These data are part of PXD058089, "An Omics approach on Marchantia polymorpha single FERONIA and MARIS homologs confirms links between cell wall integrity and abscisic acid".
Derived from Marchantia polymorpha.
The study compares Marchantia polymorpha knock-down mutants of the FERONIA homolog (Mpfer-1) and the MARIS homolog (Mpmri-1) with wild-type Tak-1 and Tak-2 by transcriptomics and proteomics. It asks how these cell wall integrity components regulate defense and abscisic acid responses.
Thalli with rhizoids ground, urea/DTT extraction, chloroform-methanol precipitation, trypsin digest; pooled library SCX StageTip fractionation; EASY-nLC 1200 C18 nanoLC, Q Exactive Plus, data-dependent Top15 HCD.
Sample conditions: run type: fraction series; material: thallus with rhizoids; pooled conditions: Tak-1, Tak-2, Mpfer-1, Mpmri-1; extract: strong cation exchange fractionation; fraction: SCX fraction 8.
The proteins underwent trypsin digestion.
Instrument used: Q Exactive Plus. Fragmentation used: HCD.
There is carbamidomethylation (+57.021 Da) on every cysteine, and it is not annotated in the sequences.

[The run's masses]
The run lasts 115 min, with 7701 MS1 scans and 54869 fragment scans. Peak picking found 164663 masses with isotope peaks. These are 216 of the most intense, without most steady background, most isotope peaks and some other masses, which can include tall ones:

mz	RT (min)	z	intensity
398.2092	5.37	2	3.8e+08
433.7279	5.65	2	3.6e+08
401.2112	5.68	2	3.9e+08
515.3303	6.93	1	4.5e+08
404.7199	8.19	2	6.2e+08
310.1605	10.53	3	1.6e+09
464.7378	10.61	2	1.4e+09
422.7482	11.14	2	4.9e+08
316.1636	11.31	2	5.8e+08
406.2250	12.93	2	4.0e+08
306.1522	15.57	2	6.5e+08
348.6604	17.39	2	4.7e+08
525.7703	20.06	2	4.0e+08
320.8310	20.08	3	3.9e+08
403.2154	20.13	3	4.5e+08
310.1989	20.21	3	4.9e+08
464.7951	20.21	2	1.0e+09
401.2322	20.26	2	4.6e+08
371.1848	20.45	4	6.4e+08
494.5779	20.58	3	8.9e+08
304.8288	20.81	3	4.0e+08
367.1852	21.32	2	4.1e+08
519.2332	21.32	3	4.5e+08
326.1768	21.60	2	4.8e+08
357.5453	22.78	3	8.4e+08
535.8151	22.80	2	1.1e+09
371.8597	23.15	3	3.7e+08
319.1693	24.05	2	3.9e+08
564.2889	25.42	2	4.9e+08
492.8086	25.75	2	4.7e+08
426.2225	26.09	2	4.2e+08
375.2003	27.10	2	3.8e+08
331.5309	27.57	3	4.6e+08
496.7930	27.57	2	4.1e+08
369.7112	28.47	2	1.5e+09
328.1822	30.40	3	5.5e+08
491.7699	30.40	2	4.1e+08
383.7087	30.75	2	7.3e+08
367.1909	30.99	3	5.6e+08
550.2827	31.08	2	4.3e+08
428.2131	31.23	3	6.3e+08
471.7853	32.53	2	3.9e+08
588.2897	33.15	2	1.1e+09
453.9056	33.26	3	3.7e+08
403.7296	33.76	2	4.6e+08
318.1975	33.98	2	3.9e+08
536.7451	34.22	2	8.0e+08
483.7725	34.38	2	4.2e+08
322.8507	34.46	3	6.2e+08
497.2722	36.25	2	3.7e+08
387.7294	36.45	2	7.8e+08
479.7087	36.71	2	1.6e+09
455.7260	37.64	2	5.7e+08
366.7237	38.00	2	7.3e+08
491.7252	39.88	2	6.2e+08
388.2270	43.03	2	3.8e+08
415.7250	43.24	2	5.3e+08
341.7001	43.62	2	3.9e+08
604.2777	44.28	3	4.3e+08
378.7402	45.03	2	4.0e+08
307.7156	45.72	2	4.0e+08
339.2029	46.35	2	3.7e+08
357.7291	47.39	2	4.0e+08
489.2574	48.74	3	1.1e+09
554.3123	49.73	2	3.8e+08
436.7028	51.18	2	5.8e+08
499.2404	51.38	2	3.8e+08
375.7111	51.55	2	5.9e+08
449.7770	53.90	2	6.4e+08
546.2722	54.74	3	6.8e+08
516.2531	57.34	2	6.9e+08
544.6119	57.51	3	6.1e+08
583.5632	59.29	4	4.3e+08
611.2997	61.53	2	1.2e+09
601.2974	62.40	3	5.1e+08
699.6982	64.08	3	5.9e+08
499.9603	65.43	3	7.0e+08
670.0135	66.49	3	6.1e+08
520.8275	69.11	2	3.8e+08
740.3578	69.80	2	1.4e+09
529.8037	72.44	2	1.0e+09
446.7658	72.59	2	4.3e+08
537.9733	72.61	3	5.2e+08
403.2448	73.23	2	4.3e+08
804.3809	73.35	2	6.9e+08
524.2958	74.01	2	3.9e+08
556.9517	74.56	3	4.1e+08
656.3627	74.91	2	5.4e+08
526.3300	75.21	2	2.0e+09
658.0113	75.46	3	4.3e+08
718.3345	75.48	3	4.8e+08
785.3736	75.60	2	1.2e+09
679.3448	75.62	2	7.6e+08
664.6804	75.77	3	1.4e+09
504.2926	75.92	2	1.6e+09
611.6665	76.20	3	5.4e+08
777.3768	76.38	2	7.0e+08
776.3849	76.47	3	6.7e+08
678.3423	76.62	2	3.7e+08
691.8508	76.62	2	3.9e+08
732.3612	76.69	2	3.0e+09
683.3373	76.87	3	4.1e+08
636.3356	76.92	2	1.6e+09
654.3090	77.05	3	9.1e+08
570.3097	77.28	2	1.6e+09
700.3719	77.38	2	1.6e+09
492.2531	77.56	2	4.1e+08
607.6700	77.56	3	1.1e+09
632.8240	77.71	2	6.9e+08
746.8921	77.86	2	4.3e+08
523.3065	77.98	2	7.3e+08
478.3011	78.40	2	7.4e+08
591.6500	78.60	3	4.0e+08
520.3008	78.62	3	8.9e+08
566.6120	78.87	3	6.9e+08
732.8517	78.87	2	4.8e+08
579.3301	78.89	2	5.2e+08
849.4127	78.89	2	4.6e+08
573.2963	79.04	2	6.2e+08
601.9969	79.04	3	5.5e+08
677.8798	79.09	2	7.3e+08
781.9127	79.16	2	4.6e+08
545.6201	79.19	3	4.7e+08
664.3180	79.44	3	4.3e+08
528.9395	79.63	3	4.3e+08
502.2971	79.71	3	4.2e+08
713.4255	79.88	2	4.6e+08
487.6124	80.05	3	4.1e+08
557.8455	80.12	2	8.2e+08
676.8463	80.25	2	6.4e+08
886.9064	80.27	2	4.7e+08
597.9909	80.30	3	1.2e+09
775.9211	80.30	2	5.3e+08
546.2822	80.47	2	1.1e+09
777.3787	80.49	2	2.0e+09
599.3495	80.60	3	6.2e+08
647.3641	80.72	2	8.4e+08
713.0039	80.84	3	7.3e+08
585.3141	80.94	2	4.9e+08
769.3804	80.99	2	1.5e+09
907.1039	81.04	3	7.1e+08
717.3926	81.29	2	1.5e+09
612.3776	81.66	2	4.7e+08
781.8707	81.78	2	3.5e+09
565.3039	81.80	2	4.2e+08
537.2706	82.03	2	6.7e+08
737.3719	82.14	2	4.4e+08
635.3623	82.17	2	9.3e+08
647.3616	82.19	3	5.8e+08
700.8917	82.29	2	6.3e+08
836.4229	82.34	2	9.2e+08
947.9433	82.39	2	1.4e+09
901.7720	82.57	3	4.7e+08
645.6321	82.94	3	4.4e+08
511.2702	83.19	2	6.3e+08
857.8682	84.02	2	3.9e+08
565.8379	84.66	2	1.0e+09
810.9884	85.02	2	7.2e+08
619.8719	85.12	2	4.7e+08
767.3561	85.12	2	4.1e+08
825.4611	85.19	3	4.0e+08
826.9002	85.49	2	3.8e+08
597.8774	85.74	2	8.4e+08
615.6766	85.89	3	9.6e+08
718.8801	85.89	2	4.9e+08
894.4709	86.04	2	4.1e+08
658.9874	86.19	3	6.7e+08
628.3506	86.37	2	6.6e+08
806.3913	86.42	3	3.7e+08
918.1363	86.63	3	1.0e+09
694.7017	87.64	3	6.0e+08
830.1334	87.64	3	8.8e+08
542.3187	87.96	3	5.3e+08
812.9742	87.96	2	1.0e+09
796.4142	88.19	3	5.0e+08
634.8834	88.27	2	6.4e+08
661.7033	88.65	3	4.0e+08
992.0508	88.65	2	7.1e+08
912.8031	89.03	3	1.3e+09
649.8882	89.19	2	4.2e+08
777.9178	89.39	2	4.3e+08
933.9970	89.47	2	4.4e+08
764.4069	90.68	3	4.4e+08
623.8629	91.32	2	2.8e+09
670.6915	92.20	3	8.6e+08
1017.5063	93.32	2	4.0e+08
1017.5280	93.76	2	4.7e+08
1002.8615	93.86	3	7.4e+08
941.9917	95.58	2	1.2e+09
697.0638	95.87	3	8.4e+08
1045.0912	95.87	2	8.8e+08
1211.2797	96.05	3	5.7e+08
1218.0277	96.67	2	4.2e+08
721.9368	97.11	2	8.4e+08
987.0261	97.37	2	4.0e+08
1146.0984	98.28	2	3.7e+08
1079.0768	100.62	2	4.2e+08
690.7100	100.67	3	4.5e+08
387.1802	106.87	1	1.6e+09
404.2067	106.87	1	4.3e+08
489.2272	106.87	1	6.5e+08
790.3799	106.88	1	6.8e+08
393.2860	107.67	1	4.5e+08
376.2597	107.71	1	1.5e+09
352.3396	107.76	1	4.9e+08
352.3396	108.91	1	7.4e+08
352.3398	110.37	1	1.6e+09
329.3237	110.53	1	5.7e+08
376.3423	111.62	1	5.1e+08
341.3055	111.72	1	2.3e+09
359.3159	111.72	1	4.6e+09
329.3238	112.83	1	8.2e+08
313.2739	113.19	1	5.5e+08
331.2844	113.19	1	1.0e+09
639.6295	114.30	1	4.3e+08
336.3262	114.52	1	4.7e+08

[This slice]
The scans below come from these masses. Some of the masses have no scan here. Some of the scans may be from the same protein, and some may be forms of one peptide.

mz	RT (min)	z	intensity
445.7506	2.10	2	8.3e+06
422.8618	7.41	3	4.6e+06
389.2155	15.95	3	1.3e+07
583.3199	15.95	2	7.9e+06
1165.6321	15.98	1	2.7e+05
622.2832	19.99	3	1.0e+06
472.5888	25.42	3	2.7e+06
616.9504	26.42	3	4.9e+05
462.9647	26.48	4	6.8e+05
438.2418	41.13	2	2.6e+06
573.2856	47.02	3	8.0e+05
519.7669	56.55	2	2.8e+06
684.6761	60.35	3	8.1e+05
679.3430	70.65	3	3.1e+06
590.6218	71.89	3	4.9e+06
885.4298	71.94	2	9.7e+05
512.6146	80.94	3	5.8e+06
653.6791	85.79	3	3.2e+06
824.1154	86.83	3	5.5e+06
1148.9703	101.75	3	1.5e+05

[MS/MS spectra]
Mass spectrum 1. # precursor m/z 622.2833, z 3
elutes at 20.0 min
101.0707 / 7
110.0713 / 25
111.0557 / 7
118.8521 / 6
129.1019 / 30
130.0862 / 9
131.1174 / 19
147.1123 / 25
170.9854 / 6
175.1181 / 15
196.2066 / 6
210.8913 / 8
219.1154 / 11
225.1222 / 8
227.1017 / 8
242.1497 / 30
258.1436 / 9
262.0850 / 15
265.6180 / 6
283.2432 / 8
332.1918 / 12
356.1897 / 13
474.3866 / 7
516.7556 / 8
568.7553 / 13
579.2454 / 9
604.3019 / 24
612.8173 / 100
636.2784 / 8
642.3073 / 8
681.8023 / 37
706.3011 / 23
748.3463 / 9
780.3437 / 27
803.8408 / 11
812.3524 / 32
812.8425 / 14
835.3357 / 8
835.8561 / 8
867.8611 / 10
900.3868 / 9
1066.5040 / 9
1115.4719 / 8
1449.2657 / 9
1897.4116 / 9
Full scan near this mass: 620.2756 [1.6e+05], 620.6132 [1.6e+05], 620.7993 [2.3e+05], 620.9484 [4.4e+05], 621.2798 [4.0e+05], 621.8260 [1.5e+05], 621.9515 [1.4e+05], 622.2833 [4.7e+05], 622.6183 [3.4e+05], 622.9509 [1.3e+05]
Assignment: IQNM(ox)PEVHGHPGEM(ox)EK
Confidence in the match: 90%
Peaks accounted for:
m/z 681.8023: y12^2
m/z 812.3524: y14^2
m/z 129.1019: y1-H2O
m/z 242.1497: b2
m/z 780.3437: y14-CH4SO^2
m/z 110.0713: imm H
m/z 147.1123: y1
m/z 706.3011: y6
m/z 356.1897: b3
m/z 568.7553: y10^2
m/z 803.8408: y14-NH3^2
m/z 867.8611: y15-NH3^2
m/z 130.0862: y1-NH3
m/z 258.1436: y2-H2O
m/z 900.3868: y8
m/z 225.1222: b2-NH3
m/z 642.3073: y6-CH4SO
m/z 101.0707: imm Q

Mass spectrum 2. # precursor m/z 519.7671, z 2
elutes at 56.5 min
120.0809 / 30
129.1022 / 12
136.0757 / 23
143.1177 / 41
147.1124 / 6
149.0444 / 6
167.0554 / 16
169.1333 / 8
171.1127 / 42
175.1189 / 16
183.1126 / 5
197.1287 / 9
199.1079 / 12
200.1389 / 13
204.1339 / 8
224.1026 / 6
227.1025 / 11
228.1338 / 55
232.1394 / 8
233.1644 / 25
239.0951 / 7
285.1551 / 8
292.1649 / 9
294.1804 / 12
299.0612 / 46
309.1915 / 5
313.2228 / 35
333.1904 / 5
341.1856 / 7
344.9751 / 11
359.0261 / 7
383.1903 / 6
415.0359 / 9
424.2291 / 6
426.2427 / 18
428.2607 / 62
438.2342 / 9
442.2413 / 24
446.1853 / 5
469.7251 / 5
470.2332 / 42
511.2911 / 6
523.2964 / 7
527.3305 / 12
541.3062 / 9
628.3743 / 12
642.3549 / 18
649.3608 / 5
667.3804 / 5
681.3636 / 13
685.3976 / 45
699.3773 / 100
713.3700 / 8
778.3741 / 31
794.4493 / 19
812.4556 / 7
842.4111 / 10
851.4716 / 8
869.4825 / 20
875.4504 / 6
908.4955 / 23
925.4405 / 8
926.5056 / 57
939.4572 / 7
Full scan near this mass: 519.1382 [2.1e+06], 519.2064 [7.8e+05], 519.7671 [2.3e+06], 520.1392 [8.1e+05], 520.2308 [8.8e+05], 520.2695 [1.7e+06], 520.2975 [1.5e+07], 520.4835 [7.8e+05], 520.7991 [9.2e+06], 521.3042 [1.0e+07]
Assignment: LFSQETWK
Confidence in the match: 60%
Peaks accounted for:
m/z 778.3741: y6
m/z 120.0809: imm F
m/z 233.1644: a2
m/z 129.1022: y1-H2O
m/z 925.4405: y7
m/z 147.1124: y1
m/z 333.1904: y2

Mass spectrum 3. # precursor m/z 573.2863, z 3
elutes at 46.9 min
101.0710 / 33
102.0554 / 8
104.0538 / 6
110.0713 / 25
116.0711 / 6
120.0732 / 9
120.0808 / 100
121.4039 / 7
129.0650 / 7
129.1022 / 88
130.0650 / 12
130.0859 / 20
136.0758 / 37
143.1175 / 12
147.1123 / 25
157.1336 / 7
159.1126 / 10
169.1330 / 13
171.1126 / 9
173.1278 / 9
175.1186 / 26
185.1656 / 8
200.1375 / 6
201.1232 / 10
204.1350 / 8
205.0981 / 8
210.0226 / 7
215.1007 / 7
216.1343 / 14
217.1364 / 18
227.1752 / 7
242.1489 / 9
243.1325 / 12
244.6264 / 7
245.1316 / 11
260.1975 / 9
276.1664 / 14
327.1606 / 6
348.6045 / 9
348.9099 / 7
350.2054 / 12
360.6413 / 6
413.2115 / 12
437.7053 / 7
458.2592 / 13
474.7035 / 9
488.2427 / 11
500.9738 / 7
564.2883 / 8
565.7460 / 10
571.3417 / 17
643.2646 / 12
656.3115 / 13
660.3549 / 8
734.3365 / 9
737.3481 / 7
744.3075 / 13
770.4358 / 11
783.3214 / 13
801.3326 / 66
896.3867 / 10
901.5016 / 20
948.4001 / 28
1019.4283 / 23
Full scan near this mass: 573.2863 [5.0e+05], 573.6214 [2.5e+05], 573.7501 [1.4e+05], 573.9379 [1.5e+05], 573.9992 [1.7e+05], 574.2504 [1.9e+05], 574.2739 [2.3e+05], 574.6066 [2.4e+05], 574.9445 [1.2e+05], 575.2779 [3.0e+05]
Assignment: SKELIQAFGTDDHEK
Confidence in the match: 99%
Peaks accounted for:
m/z 120.0808: imm F
m/z 129.1022: y1-H2O
m/z 801.3326: y7
m/z 101.0710: imm Q
m/z 948.4001: y8
m/z 110.0713: imm H
m/z 147.1123: y1
m/z 1019.4283: y9
m/z 130.0859: y1-NH3
m/z 571.3417: b5
m/z 216.1343: b2
m/z 458.2592: b4
m/z 783.3214: y7-H2O
m/z 744.3075: y6
m/z 413.2115: y3
m/z 350.2054: b6^2
m/z 643.2646: y5
m/z 243.1325: internal EL
m/z 130.0650: y2-NH3^2
m/z 770.4358: b7
m/z 242.1489: internal IQ
m/z 474.7035: y8^2
m/z 102.0554: imm E
m/z 205.0981: internal FG
m/z 227.1752: internal LI
m/z 327.1606: b3-H2O

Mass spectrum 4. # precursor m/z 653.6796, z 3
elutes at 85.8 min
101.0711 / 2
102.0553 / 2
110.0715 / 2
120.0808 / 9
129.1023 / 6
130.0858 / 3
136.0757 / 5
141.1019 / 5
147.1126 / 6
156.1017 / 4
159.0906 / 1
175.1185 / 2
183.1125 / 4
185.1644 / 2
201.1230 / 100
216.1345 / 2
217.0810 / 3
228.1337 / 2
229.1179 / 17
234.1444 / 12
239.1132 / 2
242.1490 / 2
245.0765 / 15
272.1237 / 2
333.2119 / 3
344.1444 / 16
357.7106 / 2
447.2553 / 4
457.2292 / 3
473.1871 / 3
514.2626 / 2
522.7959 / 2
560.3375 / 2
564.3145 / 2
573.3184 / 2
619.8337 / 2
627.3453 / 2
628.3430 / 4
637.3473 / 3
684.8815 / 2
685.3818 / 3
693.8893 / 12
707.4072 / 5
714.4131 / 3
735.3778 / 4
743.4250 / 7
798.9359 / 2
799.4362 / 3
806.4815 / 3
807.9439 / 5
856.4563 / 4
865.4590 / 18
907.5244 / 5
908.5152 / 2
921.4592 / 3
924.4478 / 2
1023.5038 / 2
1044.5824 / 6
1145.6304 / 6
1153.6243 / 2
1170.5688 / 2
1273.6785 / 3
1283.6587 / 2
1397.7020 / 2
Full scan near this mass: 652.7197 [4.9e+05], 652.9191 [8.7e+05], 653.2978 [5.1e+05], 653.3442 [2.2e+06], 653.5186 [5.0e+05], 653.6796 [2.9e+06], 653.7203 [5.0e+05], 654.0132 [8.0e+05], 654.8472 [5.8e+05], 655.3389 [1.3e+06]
Assignment: DIDEVLQTHTVFLNVSK picked at isotope +1
Confidence in the match: 99%
Peaks accounted for:
m/z 201.1230: a2
m/z 865.4590: y15^2
m/z 229.1179: b2
m/z 344.1444: b3
m/z 245.0765: internal DE
m/z 693.8893: y12^2
m/z 234.1444: y2
m/z 120.0808: imm F
m/z 743.4250: y13^2
m/z 1044.5824: y9
m/z 1145.6304: y10
m/z 147.1126: y1
m/z 129.1023: y1-H2O
m/z 707.4072: y6
m/z 907.5244: y8
m/z 807.9439: y14^2
m/z 856.4563: y15-H2O^2
m/z 447.2553: y4
m/z 628.3430: y11-H2O^2
m/z 457.2292: internal IDEV
m/z 473.1871: b4
m/z 799.4362: y14-NH3^2
m/z 217.0810: internal DE-CO
m/z 685.3818: y12-NH3^2
m/z 130.0858: y1-NH3
m/z 333.2119: y3
m/z 1273.6785: y11
m/z 806.4815: y7
m/z 637.3473: y11^2
m/z 560.3375: y5
m/z 798.9359: y14-H2O^2
m/z 242.1490: internal LQ
m/z 573.3184: y10^2
m/z 684.8815: y12-H2O^2
m/z 216.1345: y2-H2O
m/z 564.3145: y10-H2O^2
m/z 522.7959: y9^2
m/z 239.1132: internal TH
m/z 102.0553: imm E
m/z 101.0711: imm Q
m/z 110.0715: imm H
m/z 228.1337: internal LN

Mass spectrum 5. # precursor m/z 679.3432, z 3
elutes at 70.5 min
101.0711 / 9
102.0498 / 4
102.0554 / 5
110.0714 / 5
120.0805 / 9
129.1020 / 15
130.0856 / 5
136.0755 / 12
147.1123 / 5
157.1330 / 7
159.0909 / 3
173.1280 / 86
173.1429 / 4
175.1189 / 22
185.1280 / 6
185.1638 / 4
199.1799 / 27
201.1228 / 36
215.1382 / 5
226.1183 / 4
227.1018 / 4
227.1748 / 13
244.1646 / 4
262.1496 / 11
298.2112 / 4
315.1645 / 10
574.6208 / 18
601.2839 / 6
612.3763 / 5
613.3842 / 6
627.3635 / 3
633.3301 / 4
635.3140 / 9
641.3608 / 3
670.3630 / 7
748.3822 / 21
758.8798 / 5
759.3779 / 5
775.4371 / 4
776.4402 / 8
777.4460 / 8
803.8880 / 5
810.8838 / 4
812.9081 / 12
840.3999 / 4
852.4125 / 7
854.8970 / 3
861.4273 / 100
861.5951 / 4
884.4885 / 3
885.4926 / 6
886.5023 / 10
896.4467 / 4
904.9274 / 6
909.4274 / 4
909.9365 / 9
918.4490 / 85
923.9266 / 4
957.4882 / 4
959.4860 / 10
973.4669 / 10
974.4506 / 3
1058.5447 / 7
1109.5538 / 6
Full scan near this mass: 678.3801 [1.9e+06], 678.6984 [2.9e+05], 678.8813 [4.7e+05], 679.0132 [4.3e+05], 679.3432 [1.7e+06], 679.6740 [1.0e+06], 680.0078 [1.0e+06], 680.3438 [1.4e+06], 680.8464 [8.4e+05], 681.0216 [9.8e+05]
Assignment: TVNPETERPYTISMIER
Confidence in the match: 99%
Peaks accounted for:
m/z 861.4273: y14^2
m/z 173.1280: a2
m/z 918.4490: y15^2
m/z 201.1228: b2
m/z 175.1189: y1
m/z 748.3822: y12^2
m/z 574.6208: y14^3
m/z 812.9081: y13^2
m/z 136.0755: imm Y
m/z 315.1645: b3
m/z 959.4860: y16-NH3^2
m/z 909.9365: y15-NH3^2
m/z 635.3140: y5
m/z 852.4125: y14-H2O^2
m/z 1109.5538: y9
m/z 803.8880: y13-H2O^2
m/z 215.1382: internal TI
m/z 102.0554: imm E
m/z 633.3301: y10^2
m/z 909.4274: b8-H2O
m/z 227.1018: internal PE

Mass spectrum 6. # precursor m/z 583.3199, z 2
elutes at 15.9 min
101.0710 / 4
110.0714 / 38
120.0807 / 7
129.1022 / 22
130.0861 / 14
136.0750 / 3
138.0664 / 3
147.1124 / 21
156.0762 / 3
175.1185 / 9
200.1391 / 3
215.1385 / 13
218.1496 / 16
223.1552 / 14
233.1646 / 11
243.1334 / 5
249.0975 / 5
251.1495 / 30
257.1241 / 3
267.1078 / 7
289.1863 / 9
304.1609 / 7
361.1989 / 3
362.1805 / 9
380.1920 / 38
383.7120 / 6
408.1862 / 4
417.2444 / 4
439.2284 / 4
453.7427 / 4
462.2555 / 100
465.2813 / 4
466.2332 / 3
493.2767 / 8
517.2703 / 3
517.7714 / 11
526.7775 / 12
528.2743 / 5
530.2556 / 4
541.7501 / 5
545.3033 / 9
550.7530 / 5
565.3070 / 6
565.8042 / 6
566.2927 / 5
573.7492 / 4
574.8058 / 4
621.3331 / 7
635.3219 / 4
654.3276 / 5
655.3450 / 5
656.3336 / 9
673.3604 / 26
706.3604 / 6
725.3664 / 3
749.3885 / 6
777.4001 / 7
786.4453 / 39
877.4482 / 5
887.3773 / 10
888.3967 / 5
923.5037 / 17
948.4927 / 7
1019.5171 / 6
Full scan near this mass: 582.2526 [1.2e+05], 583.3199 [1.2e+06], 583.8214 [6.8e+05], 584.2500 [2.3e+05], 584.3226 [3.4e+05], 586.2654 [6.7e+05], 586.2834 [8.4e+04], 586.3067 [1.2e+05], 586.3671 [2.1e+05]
Assignment: LEHLQQQAAK
Confidence in the match: 99%
Peaks accounted for:
m/z 462.2555: y8^2
m/z 786.4453: y7
m/z 380.1920: b3
m/z 110.0714: imm H
m/z 251.1495: internal HL
m/z 673.3604: y6
m/z 129.1022: y1-H2O
m/z 147.1124: y1
m/z 923.5037: y8
m/z 218.1496: y2
m/z 130.0861: y1-NH3
m/z 223.1552: internal HL-CO
m/z 215.1385: a2
m/z 526.7775: y9^2
m/z 517.7714: y9-H2O^2
m/z 362.1805: b3-H2O
m/z 656.3336: y6-NH3
m/z 289.1863: y3
m/z 545.3033: y5
m/z 493.2767: b4
m/z 267.1078: internal EH
m/z 621.3331: b5
m/z 948.4927: b8
m/z 749.3885: b6
m/z 1019.5171: b9
m/z 877.4482: b7
m/z 243.1334: b2
m/z 528.2743: y5-NH3
m/z 249.0975: internal EH-H2O
m/z 439.2284: b7^2
m/z 417.2444: y4
m/z 574.8058: p-NH3^2
m/z 453.7427: y8-NH3^2
m/z 101.0710: imm Q
m/z 465.2813: a4
m/z 466.2332: b8-NH3^2
m/z 257.1241: internal QQ
m/z 200.1391: y2-H2O

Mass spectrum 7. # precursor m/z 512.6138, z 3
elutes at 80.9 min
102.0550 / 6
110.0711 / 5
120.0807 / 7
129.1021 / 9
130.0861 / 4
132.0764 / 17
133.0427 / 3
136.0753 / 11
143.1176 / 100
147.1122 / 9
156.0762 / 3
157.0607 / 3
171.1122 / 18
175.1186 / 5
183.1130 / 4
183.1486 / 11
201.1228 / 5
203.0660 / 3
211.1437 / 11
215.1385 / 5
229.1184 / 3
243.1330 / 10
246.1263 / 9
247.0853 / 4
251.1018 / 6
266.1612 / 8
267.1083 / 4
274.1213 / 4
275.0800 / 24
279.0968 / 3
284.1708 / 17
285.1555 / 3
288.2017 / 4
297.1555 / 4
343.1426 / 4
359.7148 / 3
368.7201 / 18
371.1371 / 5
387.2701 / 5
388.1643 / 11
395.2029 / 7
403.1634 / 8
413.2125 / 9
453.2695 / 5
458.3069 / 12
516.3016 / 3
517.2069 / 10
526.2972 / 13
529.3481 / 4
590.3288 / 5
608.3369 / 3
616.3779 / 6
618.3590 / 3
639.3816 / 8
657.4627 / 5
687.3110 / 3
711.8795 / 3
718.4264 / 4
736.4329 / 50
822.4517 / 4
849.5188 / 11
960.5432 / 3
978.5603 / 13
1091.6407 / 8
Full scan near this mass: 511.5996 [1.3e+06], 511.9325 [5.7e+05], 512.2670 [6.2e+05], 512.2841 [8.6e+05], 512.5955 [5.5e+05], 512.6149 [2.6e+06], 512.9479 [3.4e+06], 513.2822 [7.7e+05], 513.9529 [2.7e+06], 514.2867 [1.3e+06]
Assignment: GINCLELPLIEHK
Confidence in the match: 99%
Peaks accounted for:
m/z 143.1176: a2
m/z 736.4329: y6
m/z 275.0800: internal NC
m/z 368.7201: y6^2
m/z 171.1122: b2
m/z 284.1708: y2
m/z 526.2972: y4
m/z 978.5603: y8
m/z 183.1486: internal LP-CO
m/z 388.1643: internal INC
m/z 849.5188: y7
m/z 211.1437: internal LP
m/z 243.1330: internal LE
m/z 517.2069: internal NCLE
m/z 129.1021: y1-H2O
m/z 413.2125: y3
m/z 246.1263: internal CL-CO
m/z 147.1122: y1
m/z 1091.6407: y9
m/z 639.3816: y5
m/z 403.1634: internal CLE
m/z 266.1612: y2-H2O
m/z 395.2029: y3-H2O
m/z 102.0550: imm E
m/z 110.0711: imm H
m/z 215.1385: internal LE-CO
m/z 590.3288: internal PLIEH
m/z 453.2695: internal LELP
m/z 274.1213: internal CL
m/z 718.4264: y6-H2O
m/z 247.0853: internal NC-CO
m/z 130.0861: y1-NH3
m/z 267.1083: internal EH
m/z 133.0427: imm C(cam)
m/z 285.1555: b3
m/z 359.7148: y6-H2O^2
m/z 960.5432: y8-H2O
m/z 687.3110: b6

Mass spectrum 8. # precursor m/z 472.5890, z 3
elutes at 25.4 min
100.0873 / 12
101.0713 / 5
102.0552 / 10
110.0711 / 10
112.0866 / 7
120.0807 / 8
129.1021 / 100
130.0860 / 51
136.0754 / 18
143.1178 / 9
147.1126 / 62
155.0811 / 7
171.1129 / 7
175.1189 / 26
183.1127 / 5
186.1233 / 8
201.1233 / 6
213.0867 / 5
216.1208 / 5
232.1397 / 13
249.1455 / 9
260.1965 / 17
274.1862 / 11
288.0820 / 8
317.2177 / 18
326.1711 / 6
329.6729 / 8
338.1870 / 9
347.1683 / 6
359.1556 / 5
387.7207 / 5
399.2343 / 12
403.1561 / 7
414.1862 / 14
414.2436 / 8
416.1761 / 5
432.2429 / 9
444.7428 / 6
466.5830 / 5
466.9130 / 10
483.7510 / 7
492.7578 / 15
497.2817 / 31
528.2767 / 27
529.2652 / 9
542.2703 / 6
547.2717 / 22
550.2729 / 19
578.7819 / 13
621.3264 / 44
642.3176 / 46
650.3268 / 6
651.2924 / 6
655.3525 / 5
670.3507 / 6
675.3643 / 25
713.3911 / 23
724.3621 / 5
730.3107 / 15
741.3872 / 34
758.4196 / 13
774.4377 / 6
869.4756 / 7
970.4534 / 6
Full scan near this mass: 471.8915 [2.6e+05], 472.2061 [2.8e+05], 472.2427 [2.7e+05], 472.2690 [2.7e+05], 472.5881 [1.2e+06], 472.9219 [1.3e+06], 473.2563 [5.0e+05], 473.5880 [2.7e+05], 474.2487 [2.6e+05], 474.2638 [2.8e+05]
Assignment: RIEENVKDDGIK
Confidence in the match: 99%
Peaks accounted for:
m/z 129.1021: y1-H2O
m/z 147.1126: y1
m/z 130.0860: y1-NH3
m/z 642.3176: b5
m/z 621.3264: y11-H2O^2
m/z 741.3872: b6
m/z 528.2767: b4
m/z 675.3643: y6
m/z 713.3911: a6
m/z 547.2717: y5
m/z 550.2729: b9^2
m/z 317.2177: y3
m/z 260.1965: y2
m/z 492.7578: b8^2
m/z 578.7819: b10^2
m/z 399.2343: b3
m/z 466.9130: p-NH3^3
m/z 102.0552: imm E
m/z 143.1178: internal GI-CO
m/z 432.2429: y4
m/z 529.2652: y5-H2O
m/z 338.1870: y6^2
m/z 288.0820: internal DDG
m/z 329.6729: y6-NH3^2
m/z 112.0866: imm R-NH3
m/z 483.7510: b8-H2O^2
m/z 171.1129: internal GI
m/z 869.4756: b7
m/z 774.4377: y7
m/z 444.7428: y8^2
m/z 416.1761: internal KDDG
m/z 359.1556: internal KDD
m/z 387.7207: y7^2
m/z 724.3621: b6-NH3
m/z 466.5830: p-H2O^3

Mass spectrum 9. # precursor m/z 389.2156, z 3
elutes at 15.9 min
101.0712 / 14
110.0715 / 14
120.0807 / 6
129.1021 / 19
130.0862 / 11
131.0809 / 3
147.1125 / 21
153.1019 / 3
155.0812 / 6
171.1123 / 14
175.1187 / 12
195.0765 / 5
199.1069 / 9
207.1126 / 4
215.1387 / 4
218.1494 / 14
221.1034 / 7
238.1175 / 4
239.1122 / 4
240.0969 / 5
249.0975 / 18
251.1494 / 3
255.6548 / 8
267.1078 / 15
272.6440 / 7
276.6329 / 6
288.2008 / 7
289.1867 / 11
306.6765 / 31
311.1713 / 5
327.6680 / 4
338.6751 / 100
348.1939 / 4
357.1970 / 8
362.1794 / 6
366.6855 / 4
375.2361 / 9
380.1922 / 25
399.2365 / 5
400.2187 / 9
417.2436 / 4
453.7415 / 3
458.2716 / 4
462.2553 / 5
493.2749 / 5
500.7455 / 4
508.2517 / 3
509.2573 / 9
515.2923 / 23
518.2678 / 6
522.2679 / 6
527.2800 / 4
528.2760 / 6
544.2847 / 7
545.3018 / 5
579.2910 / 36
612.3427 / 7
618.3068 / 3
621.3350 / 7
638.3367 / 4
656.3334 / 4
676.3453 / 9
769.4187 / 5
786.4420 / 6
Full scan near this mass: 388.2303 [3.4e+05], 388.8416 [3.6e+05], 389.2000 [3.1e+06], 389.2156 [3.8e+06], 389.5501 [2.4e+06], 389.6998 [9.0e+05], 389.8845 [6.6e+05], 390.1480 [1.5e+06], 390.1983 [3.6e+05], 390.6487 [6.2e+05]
The same neutral mass as scan 6, in a different charge state and at about the same time. The peaks in common include scan 6's b5, y1, y2, y3, y4, y5, y7 and y8^2.
Assignment: LEHLQQQAAK
Confidence in the match: 99%
Peaks accounted for:
m/z 380.1922: b3
m/z 147.1125: y1
m/z 129.1021: y1-H2O
m/z 101.0712: imm Q
m/z 110.0715: imm H
m/z 218.1494: y2
m/z 130.0862: y1-NH3
m/z 289.1867: y3
m/z 400.2187: y4-NH3
m/z 621.3350: b5
m/z 528.2760: y5-NH3
m/z 362.1794: b3-H2O
m/z 518.2678: y9-NH3^2
m/z 786.4420: y7
m/z 399.2365: y4-H2O
m/z 311.1713: b5^2
m/z 493.2749: b4
m/z 545.3018: y5
m/z 462.2553: y8^2
m/z 769.4187: y7-NH3
m/z 417.2436: y4
m/z 656.3334: y6-NH3
m/z 215.1387: a2
m/z 366.6855: b6-NH3^2
m/z 453.7415: y8-NH3^2
m/z 508.2517: internal EHLQ

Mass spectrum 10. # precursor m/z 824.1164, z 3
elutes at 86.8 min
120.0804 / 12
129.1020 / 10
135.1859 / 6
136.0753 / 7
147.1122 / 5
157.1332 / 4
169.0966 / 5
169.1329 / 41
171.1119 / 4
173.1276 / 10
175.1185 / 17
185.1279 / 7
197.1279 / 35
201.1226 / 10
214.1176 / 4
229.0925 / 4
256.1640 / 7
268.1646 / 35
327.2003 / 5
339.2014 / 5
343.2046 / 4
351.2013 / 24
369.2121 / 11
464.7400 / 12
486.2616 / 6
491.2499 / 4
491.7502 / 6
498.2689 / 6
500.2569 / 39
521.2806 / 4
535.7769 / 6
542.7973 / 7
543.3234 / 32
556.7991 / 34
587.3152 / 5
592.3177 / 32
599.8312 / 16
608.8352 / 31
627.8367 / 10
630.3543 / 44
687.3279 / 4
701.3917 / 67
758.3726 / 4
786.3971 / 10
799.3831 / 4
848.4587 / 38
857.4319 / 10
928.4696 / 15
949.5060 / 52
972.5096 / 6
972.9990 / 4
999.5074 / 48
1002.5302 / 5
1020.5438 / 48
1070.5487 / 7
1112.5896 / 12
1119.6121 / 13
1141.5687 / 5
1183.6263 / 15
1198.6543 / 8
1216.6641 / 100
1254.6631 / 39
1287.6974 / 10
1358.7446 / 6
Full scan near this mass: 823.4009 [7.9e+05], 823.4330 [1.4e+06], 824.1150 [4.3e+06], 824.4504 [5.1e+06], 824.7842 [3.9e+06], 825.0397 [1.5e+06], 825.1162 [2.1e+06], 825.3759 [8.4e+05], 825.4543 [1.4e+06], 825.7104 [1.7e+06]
Assignment: SLDQDKVAAALAAPVATFASPTAVR
Confidence in the match: 99%
Peaks accounted for:
m/z 1216.6641: y12
m/z 701.3917: y7
m/z 949.5060: y9
m/z 999.5074: b10
m/z 1020.5438: y10
m/z 630.3543: y6
m/z 169.1329: internal PV-CO
m/z 500.2569: b10^2
m/z 1254.6631: b13
m/z 848.4587: y8
m/z 268.1646: internal APV
m/z 197.1279: internal PV
m/z 556.7991: b11^2
m/z 592.3177: b12^2
m/z 543.3234: y5
m/z 608.8352: y12^2
m/z 351.2013: y7^2
m/z 175.1185: y1
m/z 599.8312: y12-H2O^2
m/z 1183.6263: b12
m/z 928.4696: b9
m/z 1119.6121: y11
m/z 120.0804: imm F
m/z 1112.5896: b11
m/z 464.7400: b9^2
m/z 369.2121: internal PVAT
m/z 201.1226: b2
m/z 173.1276: a2
m/z 857.4319: b8
m/z 1287.6974: y13
m/z 627.8367: b13^2
m/z 786.3971: b7
m/z 1198.6543: y12-H2O
m/z 256.1640: internal AAL
m/z 185.1279: internal AL
m/z 1358.7446: y14
m/z 339.2014: internal AAPV
m/z 587.3152: internal PVATFA
m/z 169.0966: internal AP
m/z 327.2003: internal AAAL
m/z 1002.5302: y10-H2O
m/z 214.1176: internal AAA
m/z 171.1119: internal VA
m/z 687.3279: b6
m/z 491.2499: b10-H2O^2
m/z 157.1332: internal AL-CO

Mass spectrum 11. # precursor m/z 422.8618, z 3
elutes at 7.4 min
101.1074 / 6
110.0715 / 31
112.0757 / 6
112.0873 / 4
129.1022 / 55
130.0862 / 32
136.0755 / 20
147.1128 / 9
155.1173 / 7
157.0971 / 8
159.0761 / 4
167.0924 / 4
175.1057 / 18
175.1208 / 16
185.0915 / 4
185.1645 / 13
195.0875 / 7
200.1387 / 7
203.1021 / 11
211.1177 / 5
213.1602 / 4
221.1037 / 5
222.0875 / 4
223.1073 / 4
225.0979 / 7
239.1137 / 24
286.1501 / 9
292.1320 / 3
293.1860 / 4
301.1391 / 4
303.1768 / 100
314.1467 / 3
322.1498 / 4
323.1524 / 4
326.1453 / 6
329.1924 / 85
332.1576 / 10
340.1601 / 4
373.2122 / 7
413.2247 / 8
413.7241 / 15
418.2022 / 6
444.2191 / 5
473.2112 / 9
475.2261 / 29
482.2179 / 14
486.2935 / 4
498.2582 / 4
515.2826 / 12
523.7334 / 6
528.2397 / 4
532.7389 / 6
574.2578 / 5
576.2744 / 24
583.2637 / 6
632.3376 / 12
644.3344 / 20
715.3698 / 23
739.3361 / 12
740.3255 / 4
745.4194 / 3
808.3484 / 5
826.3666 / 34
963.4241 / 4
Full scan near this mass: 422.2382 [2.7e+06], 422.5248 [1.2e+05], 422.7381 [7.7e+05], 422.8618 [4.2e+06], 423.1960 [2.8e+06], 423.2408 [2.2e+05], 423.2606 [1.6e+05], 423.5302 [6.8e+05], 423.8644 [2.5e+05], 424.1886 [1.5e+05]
Assignment: no confident match
Several fragments fit a peptide of similar m/z: KASIDPGR (2+), giving y1 175.1208, b2 200.1387, y3 329.1924, y4 444.2191, b5 515.2826, y6 644.3344, y7 715.3698

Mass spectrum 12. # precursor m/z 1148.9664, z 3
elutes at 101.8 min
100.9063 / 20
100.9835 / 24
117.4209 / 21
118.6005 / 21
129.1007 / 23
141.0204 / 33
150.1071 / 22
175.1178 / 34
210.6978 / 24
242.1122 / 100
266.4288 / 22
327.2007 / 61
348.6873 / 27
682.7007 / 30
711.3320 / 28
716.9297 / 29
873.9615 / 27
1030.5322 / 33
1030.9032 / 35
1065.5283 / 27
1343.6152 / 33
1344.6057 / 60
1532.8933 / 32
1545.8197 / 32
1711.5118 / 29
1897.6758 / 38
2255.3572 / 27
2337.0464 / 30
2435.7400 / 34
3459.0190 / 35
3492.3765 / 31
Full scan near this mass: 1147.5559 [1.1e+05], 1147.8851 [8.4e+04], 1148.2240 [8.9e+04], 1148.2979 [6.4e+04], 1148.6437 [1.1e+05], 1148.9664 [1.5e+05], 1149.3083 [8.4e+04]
Assignment: unidentified

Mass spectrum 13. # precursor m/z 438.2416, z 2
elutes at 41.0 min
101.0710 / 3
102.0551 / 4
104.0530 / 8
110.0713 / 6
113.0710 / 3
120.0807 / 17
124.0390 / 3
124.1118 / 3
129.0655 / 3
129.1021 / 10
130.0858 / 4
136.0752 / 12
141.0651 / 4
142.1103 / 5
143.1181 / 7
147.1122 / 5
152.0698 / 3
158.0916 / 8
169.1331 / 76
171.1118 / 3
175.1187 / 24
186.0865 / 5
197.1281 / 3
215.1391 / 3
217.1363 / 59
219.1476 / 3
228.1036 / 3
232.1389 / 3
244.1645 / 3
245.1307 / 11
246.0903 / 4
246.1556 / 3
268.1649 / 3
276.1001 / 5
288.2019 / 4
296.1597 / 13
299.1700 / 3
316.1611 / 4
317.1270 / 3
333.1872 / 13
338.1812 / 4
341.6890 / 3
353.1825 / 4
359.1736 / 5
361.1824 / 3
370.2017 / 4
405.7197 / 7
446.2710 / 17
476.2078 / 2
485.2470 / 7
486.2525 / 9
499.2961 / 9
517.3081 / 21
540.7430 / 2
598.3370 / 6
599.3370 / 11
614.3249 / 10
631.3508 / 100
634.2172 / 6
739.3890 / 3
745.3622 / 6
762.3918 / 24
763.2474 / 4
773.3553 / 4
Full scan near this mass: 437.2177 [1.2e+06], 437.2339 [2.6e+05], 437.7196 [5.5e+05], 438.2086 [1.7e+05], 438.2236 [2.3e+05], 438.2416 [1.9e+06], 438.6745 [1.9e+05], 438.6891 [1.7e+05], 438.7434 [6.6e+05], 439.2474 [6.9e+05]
Assignment: LMNALSAR
Confidence in the match: 99%
Peaks accounted for:
m/z 631.3508: y6
m/z 217.1363: a2
m/z 762.3918: y7
m/z 175.1187: y1
m/z 517.3081: y5
m/z 446.2710: y4
m/z 333.1872: y3
m/z 245.1307: b2
m/z 614.3249: y6-NH3
m/z 499.2961: y5-H2O
m/z 158.0916: y1-NH3
m/z 104.0530: imm M
m/z 745.3622: y7-NH3
m/z 359.1736: b3
m/z 186.0865: internal NA
m/z 246.0903: internal MN
m/z 316.1611: y3-NH3
m/z 246.1556: y2
m/z 317.1270: internal MNA
m/z 299.1700: internal NAL

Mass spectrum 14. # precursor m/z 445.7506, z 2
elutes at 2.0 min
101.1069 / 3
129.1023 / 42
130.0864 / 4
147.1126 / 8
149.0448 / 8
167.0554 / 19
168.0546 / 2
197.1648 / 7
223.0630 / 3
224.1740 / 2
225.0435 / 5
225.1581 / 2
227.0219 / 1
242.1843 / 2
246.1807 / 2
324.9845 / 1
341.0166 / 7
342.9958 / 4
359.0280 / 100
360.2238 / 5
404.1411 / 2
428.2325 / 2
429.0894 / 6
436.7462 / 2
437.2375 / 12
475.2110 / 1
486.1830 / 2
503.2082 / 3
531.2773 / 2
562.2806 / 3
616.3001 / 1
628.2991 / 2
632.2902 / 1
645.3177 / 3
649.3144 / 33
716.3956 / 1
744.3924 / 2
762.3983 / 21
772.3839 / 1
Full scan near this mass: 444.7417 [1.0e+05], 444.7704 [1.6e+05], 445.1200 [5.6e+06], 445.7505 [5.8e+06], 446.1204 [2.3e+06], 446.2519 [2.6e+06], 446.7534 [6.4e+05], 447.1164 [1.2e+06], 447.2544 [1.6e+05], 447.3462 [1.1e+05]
Assignment: KLSSDNVK
Confidence in the match: 99%
Peaks accounted for:
m/z 129.1023: y1-H2O
m/z 649.3144: y6
m/z 762.3983: y7
m/z 437.2375: p-NH3^2
m/z 147.1126: y1
m/z 360.2238: y3
m/z 130.0864: y1-NH3
m/z 645.3177: b6
m/z 562.2806: y5
m/z 101.1069: a1
m/z 225.1581: b2-NH3
m/z 246.1807: y2
m/z 242.1843: b2
m/z 744.3924: b7
m/z 404.1411: internal SSDN
m/z 628.2991: b6-NH3
m/z 224.1740: b2-H2O
m/z 531.2773: b5
m/z 436.7462: p-H2O^2
m/z 632.2902: y6-NH3
m/z 716.3956: a7

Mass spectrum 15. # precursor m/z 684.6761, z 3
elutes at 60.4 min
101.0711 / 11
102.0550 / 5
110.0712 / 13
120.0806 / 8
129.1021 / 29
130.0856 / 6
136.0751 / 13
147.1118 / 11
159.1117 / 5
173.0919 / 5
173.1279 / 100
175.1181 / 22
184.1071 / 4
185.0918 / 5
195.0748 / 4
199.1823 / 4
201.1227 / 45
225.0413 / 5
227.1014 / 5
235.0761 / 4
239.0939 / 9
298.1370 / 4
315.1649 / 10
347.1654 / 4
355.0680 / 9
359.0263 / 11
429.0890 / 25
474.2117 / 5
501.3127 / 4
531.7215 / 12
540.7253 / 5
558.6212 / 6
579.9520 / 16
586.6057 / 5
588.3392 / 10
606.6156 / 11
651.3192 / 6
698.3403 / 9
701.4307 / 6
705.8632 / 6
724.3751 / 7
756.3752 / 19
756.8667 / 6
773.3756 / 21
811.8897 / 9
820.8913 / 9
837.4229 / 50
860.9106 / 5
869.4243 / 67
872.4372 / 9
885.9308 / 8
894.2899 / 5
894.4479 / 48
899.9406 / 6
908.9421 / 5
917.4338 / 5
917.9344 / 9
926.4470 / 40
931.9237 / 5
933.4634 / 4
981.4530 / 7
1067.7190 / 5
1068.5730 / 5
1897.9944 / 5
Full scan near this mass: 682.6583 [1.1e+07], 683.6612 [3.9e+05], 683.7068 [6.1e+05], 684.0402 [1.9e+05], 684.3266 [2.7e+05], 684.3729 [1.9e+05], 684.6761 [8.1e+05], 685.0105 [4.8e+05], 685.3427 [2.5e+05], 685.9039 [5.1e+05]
Against scan 5, this peptide measures about 16.00 Da heavier. Recurring here: scan 5's b2, b3 and y1. Shifted by that mass, divided by the ion's charge: that scan's y12^2 to 756.3752, y13^2 to 820.8913, y14^2 to 869.4243, y14^3 to 579.9520, y15^2 to 926.4470.
Assignment: TVNPETERPYTISM(ox)IER
Confidence in the match: 90%
Peaks accounted for:
m/z 173.1279: a2
m/z 869.4243: y14^2
m/z 837.4229: y14-CH4SO^2
m/z 894.4479: y15-CH4SO^2
m/z 201.1227: b2
m/z 926.4470: y15^2
m/z 175.1181: y1
m/z 756.3752: y12^2
m/z 579.9520: y14^3
m/z 136.0751: imm Y
m/z 315.1649: b3
m/z 820.8913: y13^2
m/z 917.9344: y15-NH3^2
m/z 811.8897: y13-H2O^2
m/z 724.3751: y12-CH4SO^2
m/z 102.0550: imm E
m/z 917.4338: y15-H2O^2
m/z 860.9106: y14-NH3^2
m/z 227.1014: internal PE
m/z 235.0761: internal SM(ox)
m/z 298.1370: b3-NH3

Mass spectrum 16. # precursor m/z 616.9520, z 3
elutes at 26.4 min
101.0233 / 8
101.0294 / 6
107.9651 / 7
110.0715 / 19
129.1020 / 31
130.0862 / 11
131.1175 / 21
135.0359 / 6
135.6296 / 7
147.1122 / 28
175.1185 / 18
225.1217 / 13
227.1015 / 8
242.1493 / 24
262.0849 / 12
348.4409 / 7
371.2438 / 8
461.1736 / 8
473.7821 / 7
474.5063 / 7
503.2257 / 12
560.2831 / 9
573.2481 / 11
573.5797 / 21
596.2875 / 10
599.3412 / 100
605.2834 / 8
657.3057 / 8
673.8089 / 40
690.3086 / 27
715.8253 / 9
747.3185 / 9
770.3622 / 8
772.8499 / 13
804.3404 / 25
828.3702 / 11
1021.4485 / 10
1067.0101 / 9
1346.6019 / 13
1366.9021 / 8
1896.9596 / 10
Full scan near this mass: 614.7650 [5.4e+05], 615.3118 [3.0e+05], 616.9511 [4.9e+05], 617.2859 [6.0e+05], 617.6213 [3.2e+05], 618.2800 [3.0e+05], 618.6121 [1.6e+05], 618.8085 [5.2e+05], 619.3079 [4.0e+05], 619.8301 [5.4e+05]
Compared with scan 1, the neutral mass is about 15.99 Da lighter. Shared peaks include that scan's b2 and y1. Shifted by that mass, divided by the ion's charge: scan 1's y6 to 690.3086, y12^2 to 673.8089, y14^2 to 804.3404.
Assignment: IQNM(ox)PEVHGHPGEMEK
Confidence in the match: 90%
Peaks accounted for:
m/z 673.8089: y12^2
m/z 129.1020: y1-H2O
m/z 147.1122: y1
m/z 690.3086: y6
m/z 804.3404: y14^2
m/z 242.1493: b2
m/z 110.0715: imm H
m/z 225.1217: b2-NH3
m/z 1346.6019: y12
m/z 503.2257: b4
m/z 130.0862: y1-NH3
m/z 1021.4485: y9
m/z 747.3185: y13^2
m/z 657.3057: b12^2

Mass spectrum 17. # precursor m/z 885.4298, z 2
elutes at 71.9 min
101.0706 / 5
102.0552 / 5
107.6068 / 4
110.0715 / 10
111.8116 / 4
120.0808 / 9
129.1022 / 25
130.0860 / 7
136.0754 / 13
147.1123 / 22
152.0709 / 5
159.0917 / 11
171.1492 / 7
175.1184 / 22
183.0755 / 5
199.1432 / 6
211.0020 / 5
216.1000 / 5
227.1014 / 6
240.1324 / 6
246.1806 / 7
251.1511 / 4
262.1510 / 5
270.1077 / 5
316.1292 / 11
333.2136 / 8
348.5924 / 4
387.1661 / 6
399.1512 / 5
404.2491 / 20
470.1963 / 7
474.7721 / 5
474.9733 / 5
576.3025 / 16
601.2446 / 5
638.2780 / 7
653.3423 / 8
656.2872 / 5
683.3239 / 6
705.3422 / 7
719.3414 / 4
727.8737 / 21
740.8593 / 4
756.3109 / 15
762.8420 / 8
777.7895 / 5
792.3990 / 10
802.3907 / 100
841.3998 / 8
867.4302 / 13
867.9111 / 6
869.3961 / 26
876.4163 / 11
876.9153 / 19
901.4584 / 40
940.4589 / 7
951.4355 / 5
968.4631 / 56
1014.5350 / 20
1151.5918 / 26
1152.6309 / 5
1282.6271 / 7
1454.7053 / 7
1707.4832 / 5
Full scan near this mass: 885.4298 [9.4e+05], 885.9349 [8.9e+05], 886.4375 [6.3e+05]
Assignment: WEATMHLVPEGDASVK
Confidence in the match: 99%
Peaks accounted for:
m/z 802.3907: y8
m/z 968.4631: b8
m/z 901.4584: y9
m/z 869.3961: b7
m/z 1151.5918: y11
m/z 129.1022: y1-H2O
m/z 147.1123: y1
m/z 727.8737: y14^2
m/z 404.2491: y4
m/z 1014.5350: y10
m/z 876.9153: p-NH3^2
m/z 576.3025: y6
m/z 756.3109: b6
m/z 316.1292: b2
m/z 876.4163: p-H2O^2
m/z 159.0917: imm W
m/z 792.3990: y15^2
m/z 110.0715: imm H
m/z 333.2136: y3
m/z 762.8420: b14^2
m/z 841.3998: a7
m/z 246.1806: y2
m/z 470.1963: b4-H2O
m/z 705.3422: y7
m/z 130.0860: y1-NH3
m/z 1282.6271: y12
m/z 1454.7053: y14
m/z 227.1014: internal PE
m/z 387.1661: b3
m/z 399.1512: internal PEGD
m/z 601.2446: b5-H2O
m/z 102.0552: imm E
m/z 251.1511: internal HL

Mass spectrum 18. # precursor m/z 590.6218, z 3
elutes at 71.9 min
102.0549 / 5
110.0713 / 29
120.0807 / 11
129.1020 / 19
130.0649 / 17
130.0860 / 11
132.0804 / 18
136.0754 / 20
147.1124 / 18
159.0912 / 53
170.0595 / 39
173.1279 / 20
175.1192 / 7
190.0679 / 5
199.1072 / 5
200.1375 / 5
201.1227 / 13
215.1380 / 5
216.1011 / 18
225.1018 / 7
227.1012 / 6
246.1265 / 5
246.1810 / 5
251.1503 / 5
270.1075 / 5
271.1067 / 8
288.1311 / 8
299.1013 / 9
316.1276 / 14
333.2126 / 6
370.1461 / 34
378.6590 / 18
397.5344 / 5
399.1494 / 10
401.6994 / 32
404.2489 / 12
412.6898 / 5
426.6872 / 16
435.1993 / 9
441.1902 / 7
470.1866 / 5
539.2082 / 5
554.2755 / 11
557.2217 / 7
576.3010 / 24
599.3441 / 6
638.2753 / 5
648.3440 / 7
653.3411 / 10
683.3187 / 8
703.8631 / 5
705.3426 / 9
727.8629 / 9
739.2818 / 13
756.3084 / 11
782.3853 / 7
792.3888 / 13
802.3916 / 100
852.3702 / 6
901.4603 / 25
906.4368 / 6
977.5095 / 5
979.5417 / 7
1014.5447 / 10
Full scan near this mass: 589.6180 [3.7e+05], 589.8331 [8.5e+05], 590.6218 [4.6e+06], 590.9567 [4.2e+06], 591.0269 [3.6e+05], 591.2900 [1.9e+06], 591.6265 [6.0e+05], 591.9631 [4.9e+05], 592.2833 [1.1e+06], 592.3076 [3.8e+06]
Same neutral mass as scan 17, at another charge and at about the same time. Recurring here: scan 17's y4, y6, y7, y8, y9, y10, y14^2 and y15^2.
Assignment: WEATMHLVPEGDASVK
Confidence in the match: 99%
Peaks accounted for:
m/z 802.3916: y8
m/z 159.0912: imm W
m/z 401.6994: y8^2
m/z 110.0713: imm H
m/z 901.4603: y9
m/z 576.3010: y6
m/z 129.1020: y1-H2O
m/z 378.6590: b6^2
m/z 147.1124: y1
m/z 316.1276: b2
m/z 792.3888: y15^2
m/z 404.2489: y4
m/z 130.0860: y1-NH3
m/z 756.3084: b6
m/z 1014.5447: y10
m/z 399.1494: internal PEGD
m/z 705.3426: y7
m/z 435.1993: b7^2
m/z 727.8629: y14^2
m/z 288.1311: a2
m/z 441.1902: internal ATMH
m/z 557.2217: internal PEGDAS
m/z 333.2126: y3
m/z 227.1012: internal PE
m/z 102.0549: imm E
m/z 246.1810: y2
m/z 470.1866: internal PEGDA
m/z 251.1503: internal HL
m/z 199.1072: internal PE-CO

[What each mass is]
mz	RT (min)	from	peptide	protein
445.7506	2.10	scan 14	KLSSDNVK	Ribosome-recycling factor, chloroplastic (A0AAF6BI55)
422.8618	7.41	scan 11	no label	-
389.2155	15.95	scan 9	LEHLQQQAAK	Uroporphyrinogen-III synthase (A0A176WRC4)
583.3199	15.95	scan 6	LEHLQQQAAK	Uroporphyrinogen-III synthase (A0A176WRC4)
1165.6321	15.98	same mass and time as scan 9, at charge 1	LEHLQQQAAK	Uroporphyrinogen-III synthase (A0A176WRC4)
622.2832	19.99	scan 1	IQNM(ox)PEVHGHPGEM(ox)EK	Uroporphyrinogen-III synthase (A0A176WRC4)
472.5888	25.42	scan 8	RIEENVKDDGIK	TOG domain-containing protein (A0AAF6BJG2)
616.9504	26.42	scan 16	IQNM(ox)PEVHGHPGEMEK	Uroporphyrinogen-III synthase (A0A176WRC4)
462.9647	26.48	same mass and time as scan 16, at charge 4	IQNM(ox)PEVHGHPGEMEK	Uroporphyrinogen-III synthase (A0A176WRC4)
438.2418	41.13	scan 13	LMNALSAR	Uroporphyrinogen-III synthase (A0A176WRC4)
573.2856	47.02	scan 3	SKELIQAFGTDDHEK	U1-type domain-containing protein (A0A176VPC7)
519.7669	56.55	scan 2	LFSQETWK (uncertain)	TOG domain-containing protein (A0AAF6BJG2), if the peptide is right
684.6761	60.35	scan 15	TVNPETERPYTISM(ox)IER	U1-type domain-containing protein (A0A176VPC7)
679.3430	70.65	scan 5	TVNPETERPYTISMIER	U1-type domain-containing protein (A0A176VPC7)
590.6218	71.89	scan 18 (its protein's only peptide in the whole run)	WEATMHLVPEGDASVK	Bet v I/Major latex protein domain-containing protein (A0A176WIT6) (rests on one peptide)
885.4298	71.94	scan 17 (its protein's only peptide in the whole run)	WEATMHLVPEGDASVK	Bet v I/Major latex protein domain-containing protein (A0A176WIT6) (rests on one peptide)
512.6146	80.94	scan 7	GINCLELPLIEHK	Uroporphyrinogen-III synthase (A0A176WRC4)
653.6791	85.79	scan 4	DIDEVLQTHTVFLNVSK picked at isotope +1	U1-type domain-containing protein (A0A176VPC7)
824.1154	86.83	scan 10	SLDQDKVAAALAAPVATFASPTAVR	Uroporphyrinogen-III synthase (A0A176WRC4)
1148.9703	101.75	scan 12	no label	-

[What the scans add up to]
- Scans 1, 6, 7, 9, 10, 13 and 16: 5 peptides of Uroporphyrinogen-III synthase (AXG93_464s1180, A0A176WRC4). These scans cover residues 88-108, 238-262, 427-442 and 477-486 of its 491 residues.
- Scans 3, 4, 5 and 15: 3 peptides of U1-type domain-containing protein (AXG93_2035s1540, A0A176VPC7). These scans cover residues 48-64, 70-84 and 121-137 of its 383 residues.